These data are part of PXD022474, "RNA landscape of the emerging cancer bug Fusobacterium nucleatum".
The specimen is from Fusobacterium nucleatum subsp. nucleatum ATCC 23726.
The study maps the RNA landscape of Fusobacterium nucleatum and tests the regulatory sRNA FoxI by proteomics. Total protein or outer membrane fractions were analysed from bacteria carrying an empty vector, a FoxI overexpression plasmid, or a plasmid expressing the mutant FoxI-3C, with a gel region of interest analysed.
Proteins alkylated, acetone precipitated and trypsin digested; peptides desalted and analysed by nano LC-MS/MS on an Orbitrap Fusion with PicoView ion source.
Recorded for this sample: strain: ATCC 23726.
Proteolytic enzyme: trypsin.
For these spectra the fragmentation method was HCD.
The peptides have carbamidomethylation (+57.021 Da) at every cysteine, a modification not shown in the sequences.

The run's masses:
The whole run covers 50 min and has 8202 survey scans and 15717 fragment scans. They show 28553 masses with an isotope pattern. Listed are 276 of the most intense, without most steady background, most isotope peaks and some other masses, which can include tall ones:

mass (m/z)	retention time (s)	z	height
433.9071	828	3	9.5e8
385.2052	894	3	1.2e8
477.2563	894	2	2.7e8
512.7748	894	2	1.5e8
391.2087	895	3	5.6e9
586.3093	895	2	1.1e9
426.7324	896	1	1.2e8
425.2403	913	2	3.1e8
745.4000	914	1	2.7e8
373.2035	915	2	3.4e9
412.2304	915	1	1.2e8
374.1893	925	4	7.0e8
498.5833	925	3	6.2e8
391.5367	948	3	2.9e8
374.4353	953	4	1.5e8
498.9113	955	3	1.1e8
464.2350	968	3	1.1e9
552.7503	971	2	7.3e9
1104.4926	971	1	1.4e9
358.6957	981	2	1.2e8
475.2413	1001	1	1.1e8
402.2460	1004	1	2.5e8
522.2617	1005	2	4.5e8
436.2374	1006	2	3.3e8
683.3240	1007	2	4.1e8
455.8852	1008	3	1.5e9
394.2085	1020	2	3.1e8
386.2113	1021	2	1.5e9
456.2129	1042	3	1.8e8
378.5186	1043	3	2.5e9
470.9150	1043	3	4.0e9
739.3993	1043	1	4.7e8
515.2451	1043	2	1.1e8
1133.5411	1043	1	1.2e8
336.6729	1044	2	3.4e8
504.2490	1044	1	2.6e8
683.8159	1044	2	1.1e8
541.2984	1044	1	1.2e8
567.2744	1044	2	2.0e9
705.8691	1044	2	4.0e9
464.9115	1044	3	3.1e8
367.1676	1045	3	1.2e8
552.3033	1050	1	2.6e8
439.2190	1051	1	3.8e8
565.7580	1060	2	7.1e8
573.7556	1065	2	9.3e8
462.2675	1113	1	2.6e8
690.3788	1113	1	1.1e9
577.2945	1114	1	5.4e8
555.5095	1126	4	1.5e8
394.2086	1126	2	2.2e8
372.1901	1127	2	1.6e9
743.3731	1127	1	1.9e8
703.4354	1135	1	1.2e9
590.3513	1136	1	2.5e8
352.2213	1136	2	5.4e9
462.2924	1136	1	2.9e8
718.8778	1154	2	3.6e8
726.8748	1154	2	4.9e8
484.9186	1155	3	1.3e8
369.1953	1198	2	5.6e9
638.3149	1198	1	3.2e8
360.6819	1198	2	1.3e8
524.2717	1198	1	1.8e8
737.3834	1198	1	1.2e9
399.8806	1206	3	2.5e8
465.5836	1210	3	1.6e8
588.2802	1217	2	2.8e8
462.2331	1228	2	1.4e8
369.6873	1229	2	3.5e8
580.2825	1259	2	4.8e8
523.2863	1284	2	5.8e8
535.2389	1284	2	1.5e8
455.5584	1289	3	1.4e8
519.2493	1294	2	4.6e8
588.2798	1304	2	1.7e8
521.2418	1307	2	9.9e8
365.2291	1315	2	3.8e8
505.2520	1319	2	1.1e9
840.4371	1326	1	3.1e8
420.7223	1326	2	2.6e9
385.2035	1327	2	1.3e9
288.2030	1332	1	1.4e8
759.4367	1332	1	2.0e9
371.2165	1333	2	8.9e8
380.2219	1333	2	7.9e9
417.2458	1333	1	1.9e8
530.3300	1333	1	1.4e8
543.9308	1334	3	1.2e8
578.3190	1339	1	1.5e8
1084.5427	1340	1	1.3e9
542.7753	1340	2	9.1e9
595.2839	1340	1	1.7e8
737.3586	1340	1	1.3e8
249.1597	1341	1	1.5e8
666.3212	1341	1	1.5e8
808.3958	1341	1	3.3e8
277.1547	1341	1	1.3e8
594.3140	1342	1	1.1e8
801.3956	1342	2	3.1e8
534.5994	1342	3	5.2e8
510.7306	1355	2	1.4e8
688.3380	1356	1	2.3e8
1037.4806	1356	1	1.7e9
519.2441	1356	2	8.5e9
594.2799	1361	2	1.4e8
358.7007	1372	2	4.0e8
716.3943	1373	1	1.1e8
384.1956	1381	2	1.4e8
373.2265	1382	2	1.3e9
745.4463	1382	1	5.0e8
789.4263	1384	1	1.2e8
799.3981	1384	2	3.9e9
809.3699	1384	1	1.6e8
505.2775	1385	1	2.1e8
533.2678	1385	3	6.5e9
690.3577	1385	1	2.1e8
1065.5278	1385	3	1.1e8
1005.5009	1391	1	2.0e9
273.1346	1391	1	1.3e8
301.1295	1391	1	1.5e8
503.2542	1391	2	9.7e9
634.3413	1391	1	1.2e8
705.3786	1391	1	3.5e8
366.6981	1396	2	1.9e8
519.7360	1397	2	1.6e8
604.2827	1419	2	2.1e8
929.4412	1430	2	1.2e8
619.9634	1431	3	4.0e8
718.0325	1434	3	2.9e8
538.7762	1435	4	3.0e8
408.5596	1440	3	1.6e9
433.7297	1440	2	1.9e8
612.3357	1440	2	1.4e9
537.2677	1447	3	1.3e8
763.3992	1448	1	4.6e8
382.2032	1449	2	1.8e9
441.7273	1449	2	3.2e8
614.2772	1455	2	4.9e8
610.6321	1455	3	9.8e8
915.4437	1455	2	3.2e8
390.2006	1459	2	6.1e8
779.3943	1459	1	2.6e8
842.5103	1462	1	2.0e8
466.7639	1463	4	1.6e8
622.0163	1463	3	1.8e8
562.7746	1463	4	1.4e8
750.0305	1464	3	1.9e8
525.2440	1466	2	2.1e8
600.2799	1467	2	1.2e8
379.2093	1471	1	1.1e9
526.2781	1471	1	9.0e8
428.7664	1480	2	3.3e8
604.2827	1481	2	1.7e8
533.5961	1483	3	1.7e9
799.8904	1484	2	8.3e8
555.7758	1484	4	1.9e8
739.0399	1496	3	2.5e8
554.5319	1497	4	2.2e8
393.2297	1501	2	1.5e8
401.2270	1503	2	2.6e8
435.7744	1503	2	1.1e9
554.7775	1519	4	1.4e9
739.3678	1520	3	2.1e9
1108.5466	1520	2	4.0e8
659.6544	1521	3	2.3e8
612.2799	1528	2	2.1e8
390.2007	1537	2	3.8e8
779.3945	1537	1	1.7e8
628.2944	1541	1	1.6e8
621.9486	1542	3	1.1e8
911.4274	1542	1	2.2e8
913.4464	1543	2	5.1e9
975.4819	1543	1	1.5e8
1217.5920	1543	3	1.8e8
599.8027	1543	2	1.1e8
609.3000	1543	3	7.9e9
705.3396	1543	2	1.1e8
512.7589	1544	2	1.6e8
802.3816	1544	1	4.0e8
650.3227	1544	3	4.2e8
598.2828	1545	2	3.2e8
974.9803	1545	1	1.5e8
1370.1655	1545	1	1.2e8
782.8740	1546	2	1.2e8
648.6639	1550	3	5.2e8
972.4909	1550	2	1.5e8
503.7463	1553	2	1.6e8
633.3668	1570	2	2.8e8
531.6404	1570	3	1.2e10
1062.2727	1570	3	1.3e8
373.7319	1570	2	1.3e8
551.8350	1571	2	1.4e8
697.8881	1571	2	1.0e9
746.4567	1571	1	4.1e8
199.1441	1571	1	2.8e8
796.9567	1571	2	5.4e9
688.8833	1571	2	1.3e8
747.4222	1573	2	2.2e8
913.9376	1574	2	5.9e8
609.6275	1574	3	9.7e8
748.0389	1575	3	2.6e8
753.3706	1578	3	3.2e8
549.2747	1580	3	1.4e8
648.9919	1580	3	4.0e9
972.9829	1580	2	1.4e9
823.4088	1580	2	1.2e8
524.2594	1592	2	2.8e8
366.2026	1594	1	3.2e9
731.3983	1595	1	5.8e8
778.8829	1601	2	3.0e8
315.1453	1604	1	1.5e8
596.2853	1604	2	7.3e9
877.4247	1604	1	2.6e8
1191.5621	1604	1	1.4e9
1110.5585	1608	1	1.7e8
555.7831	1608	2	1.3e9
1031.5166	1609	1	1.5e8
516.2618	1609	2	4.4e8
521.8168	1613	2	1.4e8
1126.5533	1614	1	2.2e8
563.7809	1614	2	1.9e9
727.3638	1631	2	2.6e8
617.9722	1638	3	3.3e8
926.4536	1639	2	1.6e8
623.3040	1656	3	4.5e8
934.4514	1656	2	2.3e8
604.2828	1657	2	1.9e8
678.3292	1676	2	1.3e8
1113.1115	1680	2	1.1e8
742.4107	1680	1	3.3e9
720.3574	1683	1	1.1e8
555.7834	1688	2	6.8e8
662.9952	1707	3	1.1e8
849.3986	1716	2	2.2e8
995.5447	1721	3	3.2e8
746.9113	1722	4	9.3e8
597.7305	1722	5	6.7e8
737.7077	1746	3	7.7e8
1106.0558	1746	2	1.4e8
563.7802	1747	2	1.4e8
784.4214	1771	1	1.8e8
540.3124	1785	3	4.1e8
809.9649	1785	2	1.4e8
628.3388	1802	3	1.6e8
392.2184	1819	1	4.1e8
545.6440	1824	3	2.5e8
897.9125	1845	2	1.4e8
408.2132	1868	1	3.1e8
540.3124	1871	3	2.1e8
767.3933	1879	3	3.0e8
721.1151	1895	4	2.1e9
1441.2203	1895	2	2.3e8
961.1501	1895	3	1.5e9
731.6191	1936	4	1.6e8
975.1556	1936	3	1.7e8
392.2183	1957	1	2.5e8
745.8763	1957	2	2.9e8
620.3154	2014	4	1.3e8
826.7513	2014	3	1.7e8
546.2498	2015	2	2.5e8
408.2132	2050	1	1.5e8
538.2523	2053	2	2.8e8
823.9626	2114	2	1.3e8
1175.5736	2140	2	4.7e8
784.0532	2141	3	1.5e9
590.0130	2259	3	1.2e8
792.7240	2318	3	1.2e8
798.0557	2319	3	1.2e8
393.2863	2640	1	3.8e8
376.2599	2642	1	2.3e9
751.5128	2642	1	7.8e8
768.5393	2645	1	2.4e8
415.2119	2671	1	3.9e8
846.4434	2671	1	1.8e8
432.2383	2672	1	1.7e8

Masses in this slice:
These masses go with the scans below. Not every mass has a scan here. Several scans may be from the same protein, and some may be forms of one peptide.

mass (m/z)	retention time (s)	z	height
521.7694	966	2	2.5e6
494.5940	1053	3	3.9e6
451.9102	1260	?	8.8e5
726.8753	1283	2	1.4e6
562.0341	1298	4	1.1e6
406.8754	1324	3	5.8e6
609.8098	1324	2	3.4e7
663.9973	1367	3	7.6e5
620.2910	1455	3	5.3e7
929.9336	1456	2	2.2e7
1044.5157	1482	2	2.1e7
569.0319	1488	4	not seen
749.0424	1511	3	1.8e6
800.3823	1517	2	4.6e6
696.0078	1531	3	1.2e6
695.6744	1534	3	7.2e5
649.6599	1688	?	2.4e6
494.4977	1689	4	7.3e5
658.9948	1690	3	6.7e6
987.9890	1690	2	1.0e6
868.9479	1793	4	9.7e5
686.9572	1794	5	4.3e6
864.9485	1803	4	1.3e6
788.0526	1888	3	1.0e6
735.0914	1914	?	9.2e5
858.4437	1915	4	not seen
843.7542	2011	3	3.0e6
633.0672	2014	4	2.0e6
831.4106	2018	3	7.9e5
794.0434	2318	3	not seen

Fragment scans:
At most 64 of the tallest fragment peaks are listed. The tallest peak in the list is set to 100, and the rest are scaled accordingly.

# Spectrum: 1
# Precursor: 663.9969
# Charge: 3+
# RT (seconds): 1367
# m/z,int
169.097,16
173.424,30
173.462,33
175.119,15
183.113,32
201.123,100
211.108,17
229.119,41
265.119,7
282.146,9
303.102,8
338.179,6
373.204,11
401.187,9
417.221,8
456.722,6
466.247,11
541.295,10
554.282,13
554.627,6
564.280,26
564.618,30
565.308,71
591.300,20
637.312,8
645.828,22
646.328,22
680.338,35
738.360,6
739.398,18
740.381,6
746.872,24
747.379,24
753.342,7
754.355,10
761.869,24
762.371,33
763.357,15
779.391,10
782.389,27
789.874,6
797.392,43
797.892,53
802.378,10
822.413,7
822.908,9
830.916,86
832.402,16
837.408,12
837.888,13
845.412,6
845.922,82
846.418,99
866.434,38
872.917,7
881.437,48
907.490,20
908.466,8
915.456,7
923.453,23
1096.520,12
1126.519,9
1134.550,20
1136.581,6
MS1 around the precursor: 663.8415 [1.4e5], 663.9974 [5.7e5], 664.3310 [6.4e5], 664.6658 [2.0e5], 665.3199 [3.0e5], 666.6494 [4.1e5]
Call: EVTPAW[+15.9949]RPNGSVDVQYR (90%)
Peak identities: internal PA = 169.097, y1 = 175.119, a2 = 201.123, b2-H2O = 211.108, b2 = 229.119, y2 = 338.179, y3 = 466.247, y14+++ = 554.282, y4 = 565.308, y11-NH3++ = 637.312, y11++ = 645.828, y11++ iso1 = 646.328, y5 = 680.338, y12-NH3++ = 738.360, y12++ = 746.872, y12++ iso1 = 747.379, b14-NH3++ = 754.355, y6-NH3 = 762.371, y6 = 779.391, y13++ = 782.389, y14-NH3++ = 822.413, y14-NH3++ iso1 = 822.908, y14++ = 830.916, y7 = 866.434, y15-NH3++ = 872.917, y15++ = 881.437, y8 = 923.453, y10 = 1134.550

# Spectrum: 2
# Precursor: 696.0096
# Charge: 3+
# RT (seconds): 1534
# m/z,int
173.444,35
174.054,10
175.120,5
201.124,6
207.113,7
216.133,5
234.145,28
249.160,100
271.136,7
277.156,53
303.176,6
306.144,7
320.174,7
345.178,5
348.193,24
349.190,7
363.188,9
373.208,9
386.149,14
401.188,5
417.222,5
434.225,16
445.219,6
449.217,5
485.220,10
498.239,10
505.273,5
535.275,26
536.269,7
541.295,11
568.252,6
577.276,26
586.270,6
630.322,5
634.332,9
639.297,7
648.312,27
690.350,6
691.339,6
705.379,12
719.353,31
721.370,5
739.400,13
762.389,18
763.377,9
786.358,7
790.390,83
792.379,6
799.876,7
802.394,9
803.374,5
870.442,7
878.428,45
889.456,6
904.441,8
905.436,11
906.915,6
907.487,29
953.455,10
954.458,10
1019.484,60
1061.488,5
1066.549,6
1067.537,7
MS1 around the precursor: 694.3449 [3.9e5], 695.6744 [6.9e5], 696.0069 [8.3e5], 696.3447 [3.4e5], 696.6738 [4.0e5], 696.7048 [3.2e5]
Call: LYAAAGAEYRNWAVN[+0.9840]AESK at M+1 (85%)
Peak identities: y2-H2O = 216.133, y2 = 234.145, a2 = 249.160, b2 = 277.156, internal YAA = 306.144, y3-H2O = 345.178, b3 = 348.193, y3 = 363.188, y4 = 434.225, internal EYR = 449.217, y7 = 719.353, y8 = 905.436, y9 = 1019.484

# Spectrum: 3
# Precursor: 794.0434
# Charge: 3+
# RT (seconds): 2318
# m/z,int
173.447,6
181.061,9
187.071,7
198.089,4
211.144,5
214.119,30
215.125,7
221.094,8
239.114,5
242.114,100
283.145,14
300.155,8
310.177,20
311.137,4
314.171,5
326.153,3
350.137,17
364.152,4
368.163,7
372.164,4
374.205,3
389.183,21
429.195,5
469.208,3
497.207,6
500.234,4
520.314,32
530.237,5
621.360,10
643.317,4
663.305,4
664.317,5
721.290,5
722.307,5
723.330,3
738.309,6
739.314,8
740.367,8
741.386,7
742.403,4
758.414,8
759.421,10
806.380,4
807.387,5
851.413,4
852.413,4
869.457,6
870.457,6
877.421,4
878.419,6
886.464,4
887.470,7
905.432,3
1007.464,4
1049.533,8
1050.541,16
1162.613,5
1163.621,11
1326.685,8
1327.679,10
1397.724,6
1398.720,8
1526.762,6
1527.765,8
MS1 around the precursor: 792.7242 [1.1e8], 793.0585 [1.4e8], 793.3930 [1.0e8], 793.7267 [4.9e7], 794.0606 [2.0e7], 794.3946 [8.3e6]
Call: HAYFGEM[+15.9949]EAYIYQHTPLYK at M+3 (85%)
Peak identities: y2 = 310.177, b3 = 372.164, y4 = 520.314, y5 = 621.360, y6-NH3 = 741.386, y6 = 758.414, y6 iso1 = 759.421, y7-NH3 = 869.457, y7-NH3 iso1 = 870.457, y7 = 886.464, y7 iso1 = 887.470, y8 = 1049.533, y8 iso1 = 1050.541, y9 = 1162.613, y9 iso1 = 1163.621

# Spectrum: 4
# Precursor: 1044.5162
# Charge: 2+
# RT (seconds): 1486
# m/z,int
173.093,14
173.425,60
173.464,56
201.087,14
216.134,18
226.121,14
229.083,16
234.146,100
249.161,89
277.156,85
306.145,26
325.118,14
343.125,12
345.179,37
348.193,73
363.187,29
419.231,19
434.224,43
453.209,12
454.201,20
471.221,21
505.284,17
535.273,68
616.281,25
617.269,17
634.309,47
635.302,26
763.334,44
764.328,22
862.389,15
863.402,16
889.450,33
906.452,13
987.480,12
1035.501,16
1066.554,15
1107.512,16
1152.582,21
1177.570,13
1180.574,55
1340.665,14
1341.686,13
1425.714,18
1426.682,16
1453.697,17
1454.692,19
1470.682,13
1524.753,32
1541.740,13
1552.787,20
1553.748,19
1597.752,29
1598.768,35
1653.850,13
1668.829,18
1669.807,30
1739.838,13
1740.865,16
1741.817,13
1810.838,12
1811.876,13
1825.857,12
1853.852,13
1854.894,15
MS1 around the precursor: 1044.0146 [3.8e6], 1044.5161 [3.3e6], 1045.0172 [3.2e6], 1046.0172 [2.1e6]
Call: LYAAAGAEYRNW[+3.9949]AVNAESK (80%)
Peak identities: internal AE-CO = 173.093, internal AE = 201.087, y2-H2O = 216.134, y2 = 234.146, a2 = 249.161, b2 = 277.156, internal YAA = 306.145, y3-H2O = 345.179, b3 = 348.193, y3 = 363.187, b4 = 419.231, y4 = 434.224, y16-NH3++ = 862.389, y17++ = 906.452, precursor-H2O++ = 1035.501, a11 = 1152.582, b11 = 1180.574, y12-NH3 = 1453.697, y12-NH3 iso1 = 1454.692, y12 = 1470.682, y13 = 1541.740, y14 = 1598.768, y15 = 1669.807, y17 = 1811.876, b17 = 1854.894

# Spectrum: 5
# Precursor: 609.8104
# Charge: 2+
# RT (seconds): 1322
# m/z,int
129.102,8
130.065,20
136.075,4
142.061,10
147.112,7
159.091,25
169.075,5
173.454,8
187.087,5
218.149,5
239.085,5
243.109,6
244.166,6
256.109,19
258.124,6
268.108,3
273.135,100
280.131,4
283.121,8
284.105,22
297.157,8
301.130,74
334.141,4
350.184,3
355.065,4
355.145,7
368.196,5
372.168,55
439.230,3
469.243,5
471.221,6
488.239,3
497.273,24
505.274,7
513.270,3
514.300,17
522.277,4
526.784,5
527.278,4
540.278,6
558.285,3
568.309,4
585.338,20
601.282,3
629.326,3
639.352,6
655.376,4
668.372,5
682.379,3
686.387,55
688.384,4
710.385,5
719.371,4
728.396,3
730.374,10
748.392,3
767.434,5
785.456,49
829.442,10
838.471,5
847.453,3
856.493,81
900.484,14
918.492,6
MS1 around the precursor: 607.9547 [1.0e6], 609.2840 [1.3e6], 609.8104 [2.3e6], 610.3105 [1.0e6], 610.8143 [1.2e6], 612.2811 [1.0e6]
Call: NWAVN[+0.9840]AESKAK (95%)
Peak identities: y1-H2O = 129.102, y1 = 147.112, imm W = 159.091, y2 = 218.149, internal WA = 258.124, a2 = 273.135, b2-H2O = 283.121, b2-NH3 = 284.105, b2 = 301.130, b3-NH3 = 355.145, b3 = 372.168, y7-H2O = 730.374, y7 = 748.392, y8-H2O = 829.442, y8 = 847.453, y9-H2O = 900.484, y9 = 918.492

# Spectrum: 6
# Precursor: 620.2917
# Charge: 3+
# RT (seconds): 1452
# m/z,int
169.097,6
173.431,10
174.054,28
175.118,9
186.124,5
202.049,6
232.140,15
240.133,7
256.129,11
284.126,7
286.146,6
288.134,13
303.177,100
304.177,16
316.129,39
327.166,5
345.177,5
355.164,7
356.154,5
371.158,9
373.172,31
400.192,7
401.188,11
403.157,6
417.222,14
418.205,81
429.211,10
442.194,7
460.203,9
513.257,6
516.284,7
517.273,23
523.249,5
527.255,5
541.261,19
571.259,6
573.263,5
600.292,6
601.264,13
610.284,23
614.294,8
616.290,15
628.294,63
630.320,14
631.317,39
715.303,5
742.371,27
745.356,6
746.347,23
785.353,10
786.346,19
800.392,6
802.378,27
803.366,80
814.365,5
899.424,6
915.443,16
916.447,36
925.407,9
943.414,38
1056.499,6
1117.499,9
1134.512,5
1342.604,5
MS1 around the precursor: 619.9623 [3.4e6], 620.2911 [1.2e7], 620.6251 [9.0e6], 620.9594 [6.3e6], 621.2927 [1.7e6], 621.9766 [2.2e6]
Call: unidentified

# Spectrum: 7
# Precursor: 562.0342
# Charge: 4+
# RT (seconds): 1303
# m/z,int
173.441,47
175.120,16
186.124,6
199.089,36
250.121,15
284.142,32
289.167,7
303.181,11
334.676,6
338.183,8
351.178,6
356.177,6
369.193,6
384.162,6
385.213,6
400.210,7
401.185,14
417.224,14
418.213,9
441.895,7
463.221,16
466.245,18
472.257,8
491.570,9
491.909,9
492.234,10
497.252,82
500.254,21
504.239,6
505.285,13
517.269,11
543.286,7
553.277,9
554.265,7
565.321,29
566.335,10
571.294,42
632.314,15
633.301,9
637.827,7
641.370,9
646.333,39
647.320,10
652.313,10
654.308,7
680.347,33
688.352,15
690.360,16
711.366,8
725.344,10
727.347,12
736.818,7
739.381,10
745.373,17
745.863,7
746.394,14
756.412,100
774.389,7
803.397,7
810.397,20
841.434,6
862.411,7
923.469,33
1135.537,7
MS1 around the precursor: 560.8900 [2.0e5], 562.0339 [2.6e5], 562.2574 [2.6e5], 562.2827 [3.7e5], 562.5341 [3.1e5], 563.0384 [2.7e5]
Against scan 1, the neutral mass is about 255.14 Da heavier. The peaks in common include that scan's y1, y2, y3, y4, y5 and y8.
Call: DREVTPAWRPNGSVDVQYR (90%)
Peak identities: y1 = 175.120, y2 = 338.183, b3-NH3 = 384.162, b3 = 401.185, y3 = 466.245, a4 = 472.257, b4 = 500.254, y4 = 565.321, y5 = 680.347, b12++ = 690.360, b13-NH3++ = 725.344, y13++ = 774.389, y8 = 923.469

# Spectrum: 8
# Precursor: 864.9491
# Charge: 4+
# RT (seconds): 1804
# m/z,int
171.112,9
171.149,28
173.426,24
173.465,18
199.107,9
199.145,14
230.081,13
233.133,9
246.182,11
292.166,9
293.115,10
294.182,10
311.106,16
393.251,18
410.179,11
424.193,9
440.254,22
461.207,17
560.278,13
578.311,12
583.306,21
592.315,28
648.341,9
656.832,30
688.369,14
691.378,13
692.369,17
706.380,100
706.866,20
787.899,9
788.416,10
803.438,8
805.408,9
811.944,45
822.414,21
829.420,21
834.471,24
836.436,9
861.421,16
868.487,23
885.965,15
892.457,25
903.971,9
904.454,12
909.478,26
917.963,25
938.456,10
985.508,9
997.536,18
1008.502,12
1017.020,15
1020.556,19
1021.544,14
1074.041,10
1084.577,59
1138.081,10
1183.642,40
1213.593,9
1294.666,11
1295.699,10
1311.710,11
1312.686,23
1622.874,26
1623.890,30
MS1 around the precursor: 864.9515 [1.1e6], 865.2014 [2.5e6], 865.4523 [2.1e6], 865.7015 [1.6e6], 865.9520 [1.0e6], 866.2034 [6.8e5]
Call: unassigned

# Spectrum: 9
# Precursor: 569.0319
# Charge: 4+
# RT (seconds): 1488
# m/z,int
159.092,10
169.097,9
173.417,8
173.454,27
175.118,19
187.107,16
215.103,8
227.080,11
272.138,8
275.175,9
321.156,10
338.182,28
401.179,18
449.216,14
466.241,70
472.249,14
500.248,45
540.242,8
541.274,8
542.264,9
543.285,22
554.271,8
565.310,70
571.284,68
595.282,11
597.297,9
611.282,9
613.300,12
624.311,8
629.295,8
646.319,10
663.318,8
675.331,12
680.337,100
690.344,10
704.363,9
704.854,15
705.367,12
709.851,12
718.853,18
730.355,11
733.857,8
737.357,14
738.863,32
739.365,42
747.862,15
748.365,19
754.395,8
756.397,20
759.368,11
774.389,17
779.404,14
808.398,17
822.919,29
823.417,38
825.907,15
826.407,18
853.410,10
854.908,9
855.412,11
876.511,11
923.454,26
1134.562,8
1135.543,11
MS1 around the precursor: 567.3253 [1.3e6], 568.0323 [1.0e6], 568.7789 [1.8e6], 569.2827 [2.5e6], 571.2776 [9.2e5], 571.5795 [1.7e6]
Against scan 7, this peptide measures about 27.99 Da heavier. Recurring here: scan 7's b4, y1, y2, y3, y4, y5, y8 and y13++.
Call: DREVT[+27.9949]PAWRPNGSVDVQYR (90%)
Peak identities: imm W = 159.092, internal PA = 169.097, y1 = 175.118, internal SV = 187.107, internal VD = 215.103, b2 = 272.138, y2-NH3 = 321.156, y2 = 338.182, b3 = 401.179, y3-NH3 = 449.216, y3 = 466.241, a4 = 472.249, b4 = 500.248, y4 = 565.310, b5-H2O = 611.282, b5 = 629.295, y5-NH3 = 663.318, y5 = 680.337, y12-NH3++ = 730.355, y12++ = 738.863, y12++ iso1 = 739.365, b13++ = 747.862, b13++ iso1 = 748.365, y13++ = 774.389, y6 = 779.404, y14++ = 822.919, y14++ iso1 = 823.417, b15++ = 854.908, b15++ iso1 = 855.412, y8 = 923.454, y10 = 1134.562

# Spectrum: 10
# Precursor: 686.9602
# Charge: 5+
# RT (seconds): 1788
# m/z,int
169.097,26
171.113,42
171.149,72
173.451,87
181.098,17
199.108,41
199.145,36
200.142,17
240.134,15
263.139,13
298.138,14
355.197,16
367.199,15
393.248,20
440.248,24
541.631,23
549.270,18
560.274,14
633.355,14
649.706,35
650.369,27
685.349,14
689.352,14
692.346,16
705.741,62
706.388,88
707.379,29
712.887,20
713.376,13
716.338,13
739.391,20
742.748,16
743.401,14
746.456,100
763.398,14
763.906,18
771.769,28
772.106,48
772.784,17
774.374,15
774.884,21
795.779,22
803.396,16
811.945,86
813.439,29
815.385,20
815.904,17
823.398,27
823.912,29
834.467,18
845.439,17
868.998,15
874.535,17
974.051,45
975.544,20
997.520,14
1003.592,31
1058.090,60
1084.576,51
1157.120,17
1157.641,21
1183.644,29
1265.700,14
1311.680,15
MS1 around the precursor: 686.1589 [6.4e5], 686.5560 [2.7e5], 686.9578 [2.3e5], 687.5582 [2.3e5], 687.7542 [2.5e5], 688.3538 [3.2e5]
Call: VVGPKDHNKYEVYM[+15.9949]LPTFQVAYKPTDFVK at M+1 (25%)
Peak identities: a2 = 171.149, b2 = 199.145, b7++ = 367.199, y3 = 393.248, y6-NH3 = 689.352, y6 = 706.388, y12-H2O++ = 712.887, y12-NH3++ = 713.376, y13-H2O++ = 763.398, y13-NH3++ = 763.906, y14-H2O++ = 811.945, y7 = 834.467, b9 = 975.544, y8 = 997.520

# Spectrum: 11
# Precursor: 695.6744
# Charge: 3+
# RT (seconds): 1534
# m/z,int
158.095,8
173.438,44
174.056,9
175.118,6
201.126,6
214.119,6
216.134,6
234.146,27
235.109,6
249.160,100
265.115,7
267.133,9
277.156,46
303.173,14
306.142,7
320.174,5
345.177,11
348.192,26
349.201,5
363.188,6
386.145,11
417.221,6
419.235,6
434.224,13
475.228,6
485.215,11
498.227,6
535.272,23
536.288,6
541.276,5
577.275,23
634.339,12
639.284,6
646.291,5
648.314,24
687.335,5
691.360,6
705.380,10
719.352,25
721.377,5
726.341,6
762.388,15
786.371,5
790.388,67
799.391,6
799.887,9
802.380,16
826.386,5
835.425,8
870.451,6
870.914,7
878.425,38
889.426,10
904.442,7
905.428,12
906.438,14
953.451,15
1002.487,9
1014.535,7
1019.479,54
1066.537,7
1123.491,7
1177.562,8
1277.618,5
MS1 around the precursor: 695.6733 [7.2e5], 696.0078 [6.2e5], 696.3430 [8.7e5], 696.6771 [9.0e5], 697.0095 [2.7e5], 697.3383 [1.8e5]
Call: LYAAAGAEYRNWAVN[+0.9840]AESK (98%)
Peak identities: internal AAA = 214.119, y2-H2O = 216.134, y2 = 234.146, internal YA = 235.109, a2 = 249.160, b2 = 277.156, internal YR = 320.174, y3-H2O = 345.177, b3 = 348.192, y3 = 363.188, b4 = 419.235, y4 = 434.224, y6 = 648.314, y7 = 719.352, b15++ = 826.386, y8 = 905.428, y9 = 1019.479, b10 = 1066.537

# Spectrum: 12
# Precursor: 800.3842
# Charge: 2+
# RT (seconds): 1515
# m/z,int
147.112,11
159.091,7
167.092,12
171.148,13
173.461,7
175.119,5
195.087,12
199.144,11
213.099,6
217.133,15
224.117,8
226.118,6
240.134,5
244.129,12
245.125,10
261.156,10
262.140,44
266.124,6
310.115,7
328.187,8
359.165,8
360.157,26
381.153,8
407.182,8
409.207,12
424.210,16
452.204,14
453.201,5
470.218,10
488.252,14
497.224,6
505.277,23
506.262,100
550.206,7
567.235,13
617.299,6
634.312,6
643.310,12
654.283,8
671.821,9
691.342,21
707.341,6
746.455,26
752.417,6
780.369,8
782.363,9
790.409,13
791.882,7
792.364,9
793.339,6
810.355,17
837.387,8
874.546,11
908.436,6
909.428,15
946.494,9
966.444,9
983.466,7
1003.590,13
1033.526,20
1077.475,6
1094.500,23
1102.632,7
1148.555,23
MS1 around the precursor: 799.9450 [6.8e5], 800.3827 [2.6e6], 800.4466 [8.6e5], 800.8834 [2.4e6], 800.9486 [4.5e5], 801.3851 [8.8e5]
Call: WAGHDSGVVGQPFS[+27.9949]K (90%)
Peak identities: y1 = 147.112, imm W = 159.091, internal GH-CO = 167.092, internal VV-CO = 171.148, internal GH = 195.087, internal VV = 199.144, internal QP = 226.118, y2-H2O = 244.129, y2 = 262.140, internal AGH = 266.124, internal GHD = 310.115, internal PFS[+27.9949] = 360.157, internal AGHD = 381.153, y3 = 409.207, a4 = 424.210, b4 = 452.204, y4-H2O = 488.252, y4 = 506.262, b5 = 567.235, y5-NH3 = 617.299, y5 = 634.312, y12++ = 643.310, y13++ = 671.821, y6 = 691.342, y14++ = 707.341, a8 = 782.363, y7 = 790.409, b8 = 810.355, b9 = 909.428, y9 = 946.494, b10 = 966.444, y10 = 1033.526, b11-NH3 = 1077.475, b11 = 1094.500, y11 = 1148.555

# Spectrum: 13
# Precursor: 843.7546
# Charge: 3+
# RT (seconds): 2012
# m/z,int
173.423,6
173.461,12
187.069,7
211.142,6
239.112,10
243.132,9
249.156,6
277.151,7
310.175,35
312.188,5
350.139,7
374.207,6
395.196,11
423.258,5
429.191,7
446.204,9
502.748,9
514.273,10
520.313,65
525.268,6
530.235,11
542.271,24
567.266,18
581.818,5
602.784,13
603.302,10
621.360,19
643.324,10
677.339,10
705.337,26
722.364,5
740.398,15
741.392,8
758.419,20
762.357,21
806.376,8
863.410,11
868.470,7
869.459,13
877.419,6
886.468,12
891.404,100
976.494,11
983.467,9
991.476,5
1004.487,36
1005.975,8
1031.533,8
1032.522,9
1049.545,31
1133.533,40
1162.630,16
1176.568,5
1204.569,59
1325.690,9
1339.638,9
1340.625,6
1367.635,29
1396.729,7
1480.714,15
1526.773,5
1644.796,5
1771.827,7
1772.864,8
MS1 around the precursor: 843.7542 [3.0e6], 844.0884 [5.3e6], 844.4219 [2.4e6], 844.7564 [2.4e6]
Call: unidentified

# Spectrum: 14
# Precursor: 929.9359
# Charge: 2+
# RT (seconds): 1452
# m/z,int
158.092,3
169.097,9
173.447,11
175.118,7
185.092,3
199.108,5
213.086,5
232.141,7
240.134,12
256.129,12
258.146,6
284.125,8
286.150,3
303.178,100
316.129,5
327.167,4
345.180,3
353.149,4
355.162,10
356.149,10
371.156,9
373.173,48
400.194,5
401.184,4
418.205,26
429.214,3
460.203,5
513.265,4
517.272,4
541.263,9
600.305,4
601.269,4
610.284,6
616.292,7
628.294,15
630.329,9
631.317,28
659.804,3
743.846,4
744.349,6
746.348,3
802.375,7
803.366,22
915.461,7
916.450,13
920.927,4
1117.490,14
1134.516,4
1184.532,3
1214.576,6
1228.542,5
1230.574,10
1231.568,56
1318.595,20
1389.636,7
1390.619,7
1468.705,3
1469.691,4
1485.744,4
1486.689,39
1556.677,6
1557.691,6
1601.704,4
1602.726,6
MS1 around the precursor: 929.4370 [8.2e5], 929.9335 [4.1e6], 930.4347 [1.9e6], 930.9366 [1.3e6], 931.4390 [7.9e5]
Call: no confident match

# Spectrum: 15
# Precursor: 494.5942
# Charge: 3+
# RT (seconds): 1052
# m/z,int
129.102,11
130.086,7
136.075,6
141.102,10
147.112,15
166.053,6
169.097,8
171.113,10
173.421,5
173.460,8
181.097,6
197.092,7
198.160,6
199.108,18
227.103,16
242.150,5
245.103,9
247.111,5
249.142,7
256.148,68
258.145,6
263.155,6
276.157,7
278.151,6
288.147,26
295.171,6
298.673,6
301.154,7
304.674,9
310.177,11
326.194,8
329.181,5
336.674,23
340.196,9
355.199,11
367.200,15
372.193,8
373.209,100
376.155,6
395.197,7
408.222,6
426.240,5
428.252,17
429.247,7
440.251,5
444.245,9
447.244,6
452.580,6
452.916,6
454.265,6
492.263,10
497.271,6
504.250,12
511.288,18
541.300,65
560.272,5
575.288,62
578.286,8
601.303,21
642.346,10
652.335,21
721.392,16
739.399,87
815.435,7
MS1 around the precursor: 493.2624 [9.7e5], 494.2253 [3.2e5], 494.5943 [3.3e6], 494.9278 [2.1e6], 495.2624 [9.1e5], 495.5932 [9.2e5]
Call: AKEVM[+15.9949]PAPTPAPEK (99%)
Peak identities: y1-H2O = 129.102, y1-NH3 = 130.086, internal PA-CO = 141.102, y1 = 147.112, internal PA = 169.097, internal PT-CO = 171.113, internal PT-H2O = 181.097, internal PT = 199.108, internal PE = 227.103, internal VM[+15.9949] = 247.111, y2-H2O = 258.145, y2 = 276.157, b5++ = 288.147, b3 = 329.181, b6++ = 336.674, y3-H2O = 355.199, internal PAPT = 367.200, b7++ = 372.193, y3 = 373.209, internal EVM[+15.9949] = 376.155, y4-H2O = 426.240, b4 = 428.252, y4 = 444.245, internal KEVM[+15.9949] = 504.250, b5-CH4SO = 511.288, y5 = 541.300, b5 = 575.288, y6 = 642.346, y7-H2O = 721.392, y7 = 739.399

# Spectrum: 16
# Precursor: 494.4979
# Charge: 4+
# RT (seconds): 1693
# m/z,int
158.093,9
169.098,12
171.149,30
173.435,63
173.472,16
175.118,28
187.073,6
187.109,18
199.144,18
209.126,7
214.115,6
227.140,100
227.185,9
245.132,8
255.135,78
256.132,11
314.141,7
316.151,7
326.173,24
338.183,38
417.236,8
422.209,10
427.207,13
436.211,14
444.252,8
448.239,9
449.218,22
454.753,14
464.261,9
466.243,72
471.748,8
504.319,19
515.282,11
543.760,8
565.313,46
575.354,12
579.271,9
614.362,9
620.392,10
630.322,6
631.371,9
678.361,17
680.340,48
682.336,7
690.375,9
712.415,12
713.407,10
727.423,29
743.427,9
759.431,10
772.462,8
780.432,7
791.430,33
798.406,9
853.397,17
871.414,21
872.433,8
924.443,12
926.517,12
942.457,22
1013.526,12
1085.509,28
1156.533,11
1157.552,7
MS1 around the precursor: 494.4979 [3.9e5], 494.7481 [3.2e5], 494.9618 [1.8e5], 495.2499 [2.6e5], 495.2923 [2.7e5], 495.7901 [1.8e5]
Compared with scan 1, the neutral mass is about 15.01 Da lighter. The peaks in common include that scan's y1, y2, y3, y4 and y5.
Call: EVTPAWRPN[+0.9840]GSVDVQYR (90%)
Peak identities: y1-NH3 = 158.093, y1 = 175.118, y2 = 338.183, y3-NH3 = 449.218, y3 = 466.243, y4 = 565.313, y5 = 680.340

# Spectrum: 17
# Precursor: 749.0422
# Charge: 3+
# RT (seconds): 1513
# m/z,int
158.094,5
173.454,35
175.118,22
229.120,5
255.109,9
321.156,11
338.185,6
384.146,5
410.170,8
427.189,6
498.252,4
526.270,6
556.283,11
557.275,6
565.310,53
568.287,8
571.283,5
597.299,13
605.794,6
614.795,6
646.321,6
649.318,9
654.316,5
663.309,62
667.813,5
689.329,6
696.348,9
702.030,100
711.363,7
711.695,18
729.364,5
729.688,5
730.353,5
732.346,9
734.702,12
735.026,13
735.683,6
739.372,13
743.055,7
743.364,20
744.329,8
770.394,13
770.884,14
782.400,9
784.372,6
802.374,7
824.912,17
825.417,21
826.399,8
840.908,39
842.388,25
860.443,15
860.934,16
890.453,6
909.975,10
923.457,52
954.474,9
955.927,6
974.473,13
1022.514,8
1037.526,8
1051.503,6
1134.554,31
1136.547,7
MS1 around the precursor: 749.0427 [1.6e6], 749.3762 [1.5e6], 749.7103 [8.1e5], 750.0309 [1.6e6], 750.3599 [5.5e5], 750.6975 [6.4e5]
The same neutral mass as scan 7, in a different charge state, but 4 min later. Recurring here: that scan's y1, y2, y4 and y8.
Call: DREVTPAWRPNGSVDVQYR (90%)
Peak identities: y1-NH3 = 158.094, y1 = 175.118, b2-NH3 = 255.109, y2-NH3 = 321.156, y2 = 338.185, b3-NH3 = 384.146, b9++ = 556.283, y4 = 565.310, y5-NH3 = 663.309, y12-NH3++ = 730.353, precursor-NH3+++ = 743.364, b15++ = 840.908, b16++ = 890.453, y8 = 923.457, b17++ = 954.474, y10 = 1134.554

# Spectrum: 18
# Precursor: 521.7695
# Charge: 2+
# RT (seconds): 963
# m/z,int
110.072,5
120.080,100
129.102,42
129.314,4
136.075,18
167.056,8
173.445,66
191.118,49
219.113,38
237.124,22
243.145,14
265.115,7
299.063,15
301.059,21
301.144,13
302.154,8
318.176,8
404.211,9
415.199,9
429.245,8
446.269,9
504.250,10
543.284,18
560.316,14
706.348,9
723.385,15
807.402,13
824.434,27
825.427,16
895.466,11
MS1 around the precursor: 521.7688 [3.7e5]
Call: FATYNKGNK (99%)
Peak identities: imm F = 120.080, y1-H2O = 129.102, imm Y = 136.075, a2 = 191.118, b2 = 219.113, y2-H2O = 243.145, b3-H2O = 302.154, y3 = 318.176, y7-NH3++ = 404.211, y4-NH3 = 429.245, y4 = 446.269, y5-NH3 = 543.284, y5 = 560.316, y6-NH3 = 706.348, y6 = 723.385, y7-NH3 = 807.402, y7 = 824.434, y8 = 895.466

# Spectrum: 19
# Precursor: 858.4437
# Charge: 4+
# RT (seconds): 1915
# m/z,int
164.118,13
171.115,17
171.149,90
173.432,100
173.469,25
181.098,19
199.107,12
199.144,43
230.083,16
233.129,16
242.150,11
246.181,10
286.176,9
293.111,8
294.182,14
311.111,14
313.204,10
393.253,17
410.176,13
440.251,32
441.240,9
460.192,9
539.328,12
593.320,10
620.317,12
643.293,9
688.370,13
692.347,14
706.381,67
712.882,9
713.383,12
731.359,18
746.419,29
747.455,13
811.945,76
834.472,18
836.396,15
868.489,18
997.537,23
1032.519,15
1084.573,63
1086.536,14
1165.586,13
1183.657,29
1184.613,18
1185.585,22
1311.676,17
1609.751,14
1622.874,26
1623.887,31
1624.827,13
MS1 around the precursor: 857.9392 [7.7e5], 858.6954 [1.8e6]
Call: VVGPKDHNKYEVYM[+15.9949]LPTFQVAYKPTDFVK at M+1 (65%); alternatively VVGPKDHN[+0.9840]KYEVYM[+15.9949]LPTFQVAYKPTDFVK (20%)
Deamidation and a 13C precursor both add about 1 Da.
Peak identities (top candidate): a2 = 171.149, b2 = 199.144, y2 = 246.181, y3 = 393.253, internal VYM[+15.9949] = 410.176, y6-H2O = 688.370, y6 = 706.381, y12-H2O++ = 712.882, y12-NH3++ = 713.383, y7 = 834.472, y8 = 997.537, y17++ = 1032.519, y14-H2O = 1622.874, y14-H2O iso1 = 1623.887

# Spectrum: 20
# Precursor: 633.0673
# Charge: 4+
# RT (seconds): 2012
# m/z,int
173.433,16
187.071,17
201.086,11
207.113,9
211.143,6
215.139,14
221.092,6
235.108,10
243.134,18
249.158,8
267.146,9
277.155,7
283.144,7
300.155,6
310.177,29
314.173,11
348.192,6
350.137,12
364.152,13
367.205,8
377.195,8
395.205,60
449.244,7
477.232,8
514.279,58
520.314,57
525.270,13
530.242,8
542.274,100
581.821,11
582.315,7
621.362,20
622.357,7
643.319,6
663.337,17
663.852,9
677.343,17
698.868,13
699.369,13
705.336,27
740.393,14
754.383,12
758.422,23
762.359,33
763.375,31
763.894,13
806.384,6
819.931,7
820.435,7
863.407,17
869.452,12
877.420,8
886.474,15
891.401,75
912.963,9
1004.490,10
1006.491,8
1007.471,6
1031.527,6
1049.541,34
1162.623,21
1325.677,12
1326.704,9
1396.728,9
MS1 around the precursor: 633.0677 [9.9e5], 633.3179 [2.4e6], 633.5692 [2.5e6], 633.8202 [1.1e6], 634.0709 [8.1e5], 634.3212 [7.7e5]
Call: no reliable match

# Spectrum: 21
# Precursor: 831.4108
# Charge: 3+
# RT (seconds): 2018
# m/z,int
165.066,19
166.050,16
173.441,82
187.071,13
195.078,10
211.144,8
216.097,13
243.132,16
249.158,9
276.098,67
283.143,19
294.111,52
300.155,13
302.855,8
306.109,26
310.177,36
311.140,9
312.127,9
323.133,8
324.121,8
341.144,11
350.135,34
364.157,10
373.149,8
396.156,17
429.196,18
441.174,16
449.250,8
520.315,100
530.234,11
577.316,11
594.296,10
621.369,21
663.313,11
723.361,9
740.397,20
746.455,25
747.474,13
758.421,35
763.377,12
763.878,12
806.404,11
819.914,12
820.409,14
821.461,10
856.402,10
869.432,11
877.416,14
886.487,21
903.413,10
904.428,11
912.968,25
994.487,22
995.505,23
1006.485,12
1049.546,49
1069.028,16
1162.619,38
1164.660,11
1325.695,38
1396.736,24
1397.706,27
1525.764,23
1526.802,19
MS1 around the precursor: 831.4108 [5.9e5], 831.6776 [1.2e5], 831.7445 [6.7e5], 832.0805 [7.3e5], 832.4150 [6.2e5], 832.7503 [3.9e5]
Call: KHAYFGEMEAYIYQHTPLYK at M+3 (99%)
Peak identities: y2 = 310.177, internal HTPL = 449.250, y4 = 520.315, internal YQHT = 530.234, y5 = 621.369, y6-H2O = 740.397, y6 = 758.421, y12++ = 763.377, y12++ iso1 = 763.878, y13-H2O++ = 819.914, y13-NH3++ = 820.409, y7 = 886.487, y8 = 1049.546, y9 = 1162.619, y10 = 1325.695, y11 = 1396.736, y12 = 1525.764

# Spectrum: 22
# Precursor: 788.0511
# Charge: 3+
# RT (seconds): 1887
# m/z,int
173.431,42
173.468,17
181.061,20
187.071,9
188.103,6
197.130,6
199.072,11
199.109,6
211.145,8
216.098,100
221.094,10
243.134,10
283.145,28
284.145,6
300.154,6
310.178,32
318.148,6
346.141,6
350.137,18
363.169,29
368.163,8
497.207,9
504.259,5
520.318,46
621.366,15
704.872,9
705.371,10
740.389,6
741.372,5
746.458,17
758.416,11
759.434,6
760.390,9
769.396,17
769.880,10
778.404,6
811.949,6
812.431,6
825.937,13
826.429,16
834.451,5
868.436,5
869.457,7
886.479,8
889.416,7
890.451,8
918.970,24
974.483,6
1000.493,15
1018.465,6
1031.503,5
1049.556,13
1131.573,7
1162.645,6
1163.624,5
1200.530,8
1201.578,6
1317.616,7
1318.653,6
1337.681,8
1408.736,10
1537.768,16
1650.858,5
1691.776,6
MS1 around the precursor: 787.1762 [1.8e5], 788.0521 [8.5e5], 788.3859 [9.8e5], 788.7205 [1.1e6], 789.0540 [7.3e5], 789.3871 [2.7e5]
Call: SQFWGEVEAYIYQHTPLYK at M+3 (90%)
Peak identities: a2 = 188.103, b2-NH3 = 199.072, b2 = 216.098, y2 = 310.178, b3-NH3 = 346.141, b3 = 363.169, y4 = 520.318, y5 = 621.366, y6 = 758.416, y14-H2O++ = 868.436, y7-NH3 = 869.457, y7 = 886.479, y8 = 1049.556, y9 = 1162.645

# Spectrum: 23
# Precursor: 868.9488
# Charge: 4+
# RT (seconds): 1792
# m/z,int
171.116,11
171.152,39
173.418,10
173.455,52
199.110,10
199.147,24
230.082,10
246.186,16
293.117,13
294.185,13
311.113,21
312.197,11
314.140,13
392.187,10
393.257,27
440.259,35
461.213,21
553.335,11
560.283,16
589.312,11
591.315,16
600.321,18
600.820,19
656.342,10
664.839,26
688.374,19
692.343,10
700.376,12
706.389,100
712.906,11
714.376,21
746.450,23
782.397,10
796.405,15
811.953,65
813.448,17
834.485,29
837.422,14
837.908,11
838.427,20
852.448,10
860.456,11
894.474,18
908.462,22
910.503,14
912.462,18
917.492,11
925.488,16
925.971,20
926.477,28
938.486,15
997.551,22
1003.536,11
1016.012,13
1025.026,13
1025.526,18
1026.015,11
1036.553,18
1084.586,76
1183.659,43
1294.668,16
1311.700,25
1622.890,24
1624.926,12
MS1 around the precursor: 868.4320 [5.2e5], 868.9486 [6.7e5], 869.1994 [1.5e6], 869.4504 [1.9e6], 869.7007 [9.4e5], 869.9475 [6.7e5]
Call: unknown

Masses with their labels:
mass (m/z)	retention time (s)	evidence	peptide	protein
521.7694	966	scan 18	FATYNKGNK	a variant or close relative of Major outer membrane protein (D5RCR8)
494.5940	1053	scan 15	AKEVM[+15.9949]PAPTPAPEK	Major outer membrane protein (D5RCR8)
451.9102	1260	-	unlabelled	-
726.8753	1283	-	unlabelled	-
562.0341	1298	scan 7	DREVTPAWRPNGSVDVQYR	a variant or close relative of Major outer membrane protein (D5RCR8)
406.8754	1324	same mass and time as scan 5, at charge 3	NWAVN[+0.9840]AESKAK	a variant or close relative of Major outer membrane protein (D5RCR8)
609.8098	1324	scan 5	NWAVN[+0.9840]AESKAK	a variant or close relative of Major outer membrane protein (D5RCR8)
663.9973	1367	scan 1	EVTPAW[+15.9949]RPNGSVDVQYR	a variant or close relative of Major outer membrane protein (D5RCR8)
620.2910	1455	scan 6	unlabelled	-
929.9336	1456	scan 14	unlabelled	-
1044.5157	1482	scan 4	LYAAAGAEYRNW[+3.9949]AVNAESK (uncertain)	a variant or close relative of Major outer membrane protein (D5RCR8), if the peptide is right
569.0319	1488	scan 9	DREVT[+27.9949]PAWRPNGSVDVQYR	a variant or close relative of Major outer membrane protein (D5RCR8)
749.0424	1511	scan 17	DREVTPAWRPNGSVDVQYR	a variant or close relative of Major outer membrane protein (D5RCR8)
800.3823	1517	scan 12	WAGHDSGVVGQPFS[+27.9949]K	a variant or close relative of Major outer membrane protein (D5RCR8)
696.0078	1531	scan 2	LYAAAGAEYRNWAVN[+0.9840]AESK at M+1	a variant or close relative of Major outer membrane protein (D5RCR8)
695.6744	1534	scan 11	LYAAAGAEYRNWAVN[+0.9840]AESK	a variant or close relative of Major outer membrane protein (D5RCR8)
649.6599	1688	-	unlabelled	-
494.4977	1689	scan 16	EVTPAWRPN[+0.9840]GSVDVQYR	a variant or close relative of Major outer membrane protein (D5RCR8)
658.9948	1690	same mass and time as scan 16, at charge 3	EVTPAWRPN[+0.9840]GSVDVQYR	a variant or close relative of Major outer membrane protein (D5RCR8)
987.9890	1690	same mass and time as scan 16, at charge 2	EVTPAWRPN[+0.9840]GSVDVQYR	a variant or close relative of Major outer membrane protein (D5RCR8)
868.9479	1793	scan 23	unlabelled	-
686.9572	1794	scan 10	VVGPKDHNKYEVYM[+15.9949]LPTFQVAYKPTDFVK at M+1 (only a guess)	a variant or close relative of Major outer membrane protein (D5RCR8), if the peptide is right
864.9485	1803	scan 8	unlabelled	-
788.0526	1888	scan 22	SQFWGEVEAYIYQHTPLYK at M+3	a variant or close relative of Major outer membrane protein (D5RCR8)
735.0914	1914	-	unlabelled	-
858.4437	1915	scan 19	VVGPKDHNKYEVYM[+15.9949]LPTFQVAYKPTDFVK at M+1 (uncertain)	a variant or close relative of Major outer membrane protein (D5RCR8)
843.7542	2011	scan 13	unlabelled	-
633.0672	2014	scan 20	unlabelled	-
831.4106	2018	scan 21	KHAYFGEMEAYIYQHTPLYK at M+3	a variant or close relative of Major outer membrane protein (D5RCR8)
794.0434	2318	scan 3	HAYFGEM[+15.9949]EAYIYQHTPLYK at M+3	a variant or close relative of Major outer membrane protein (D5RCR8)

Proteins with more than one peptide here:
- Scans 1, 2, 3, 5, 7, 9, 11, 12, 15, 16, 17, 18, 19, 21 and 22: 11 peptides of Major outer membrane protein (HMPREF0397_1003, D5RCR8) or of its close relatives. Scans 4 and 10 may belong here too.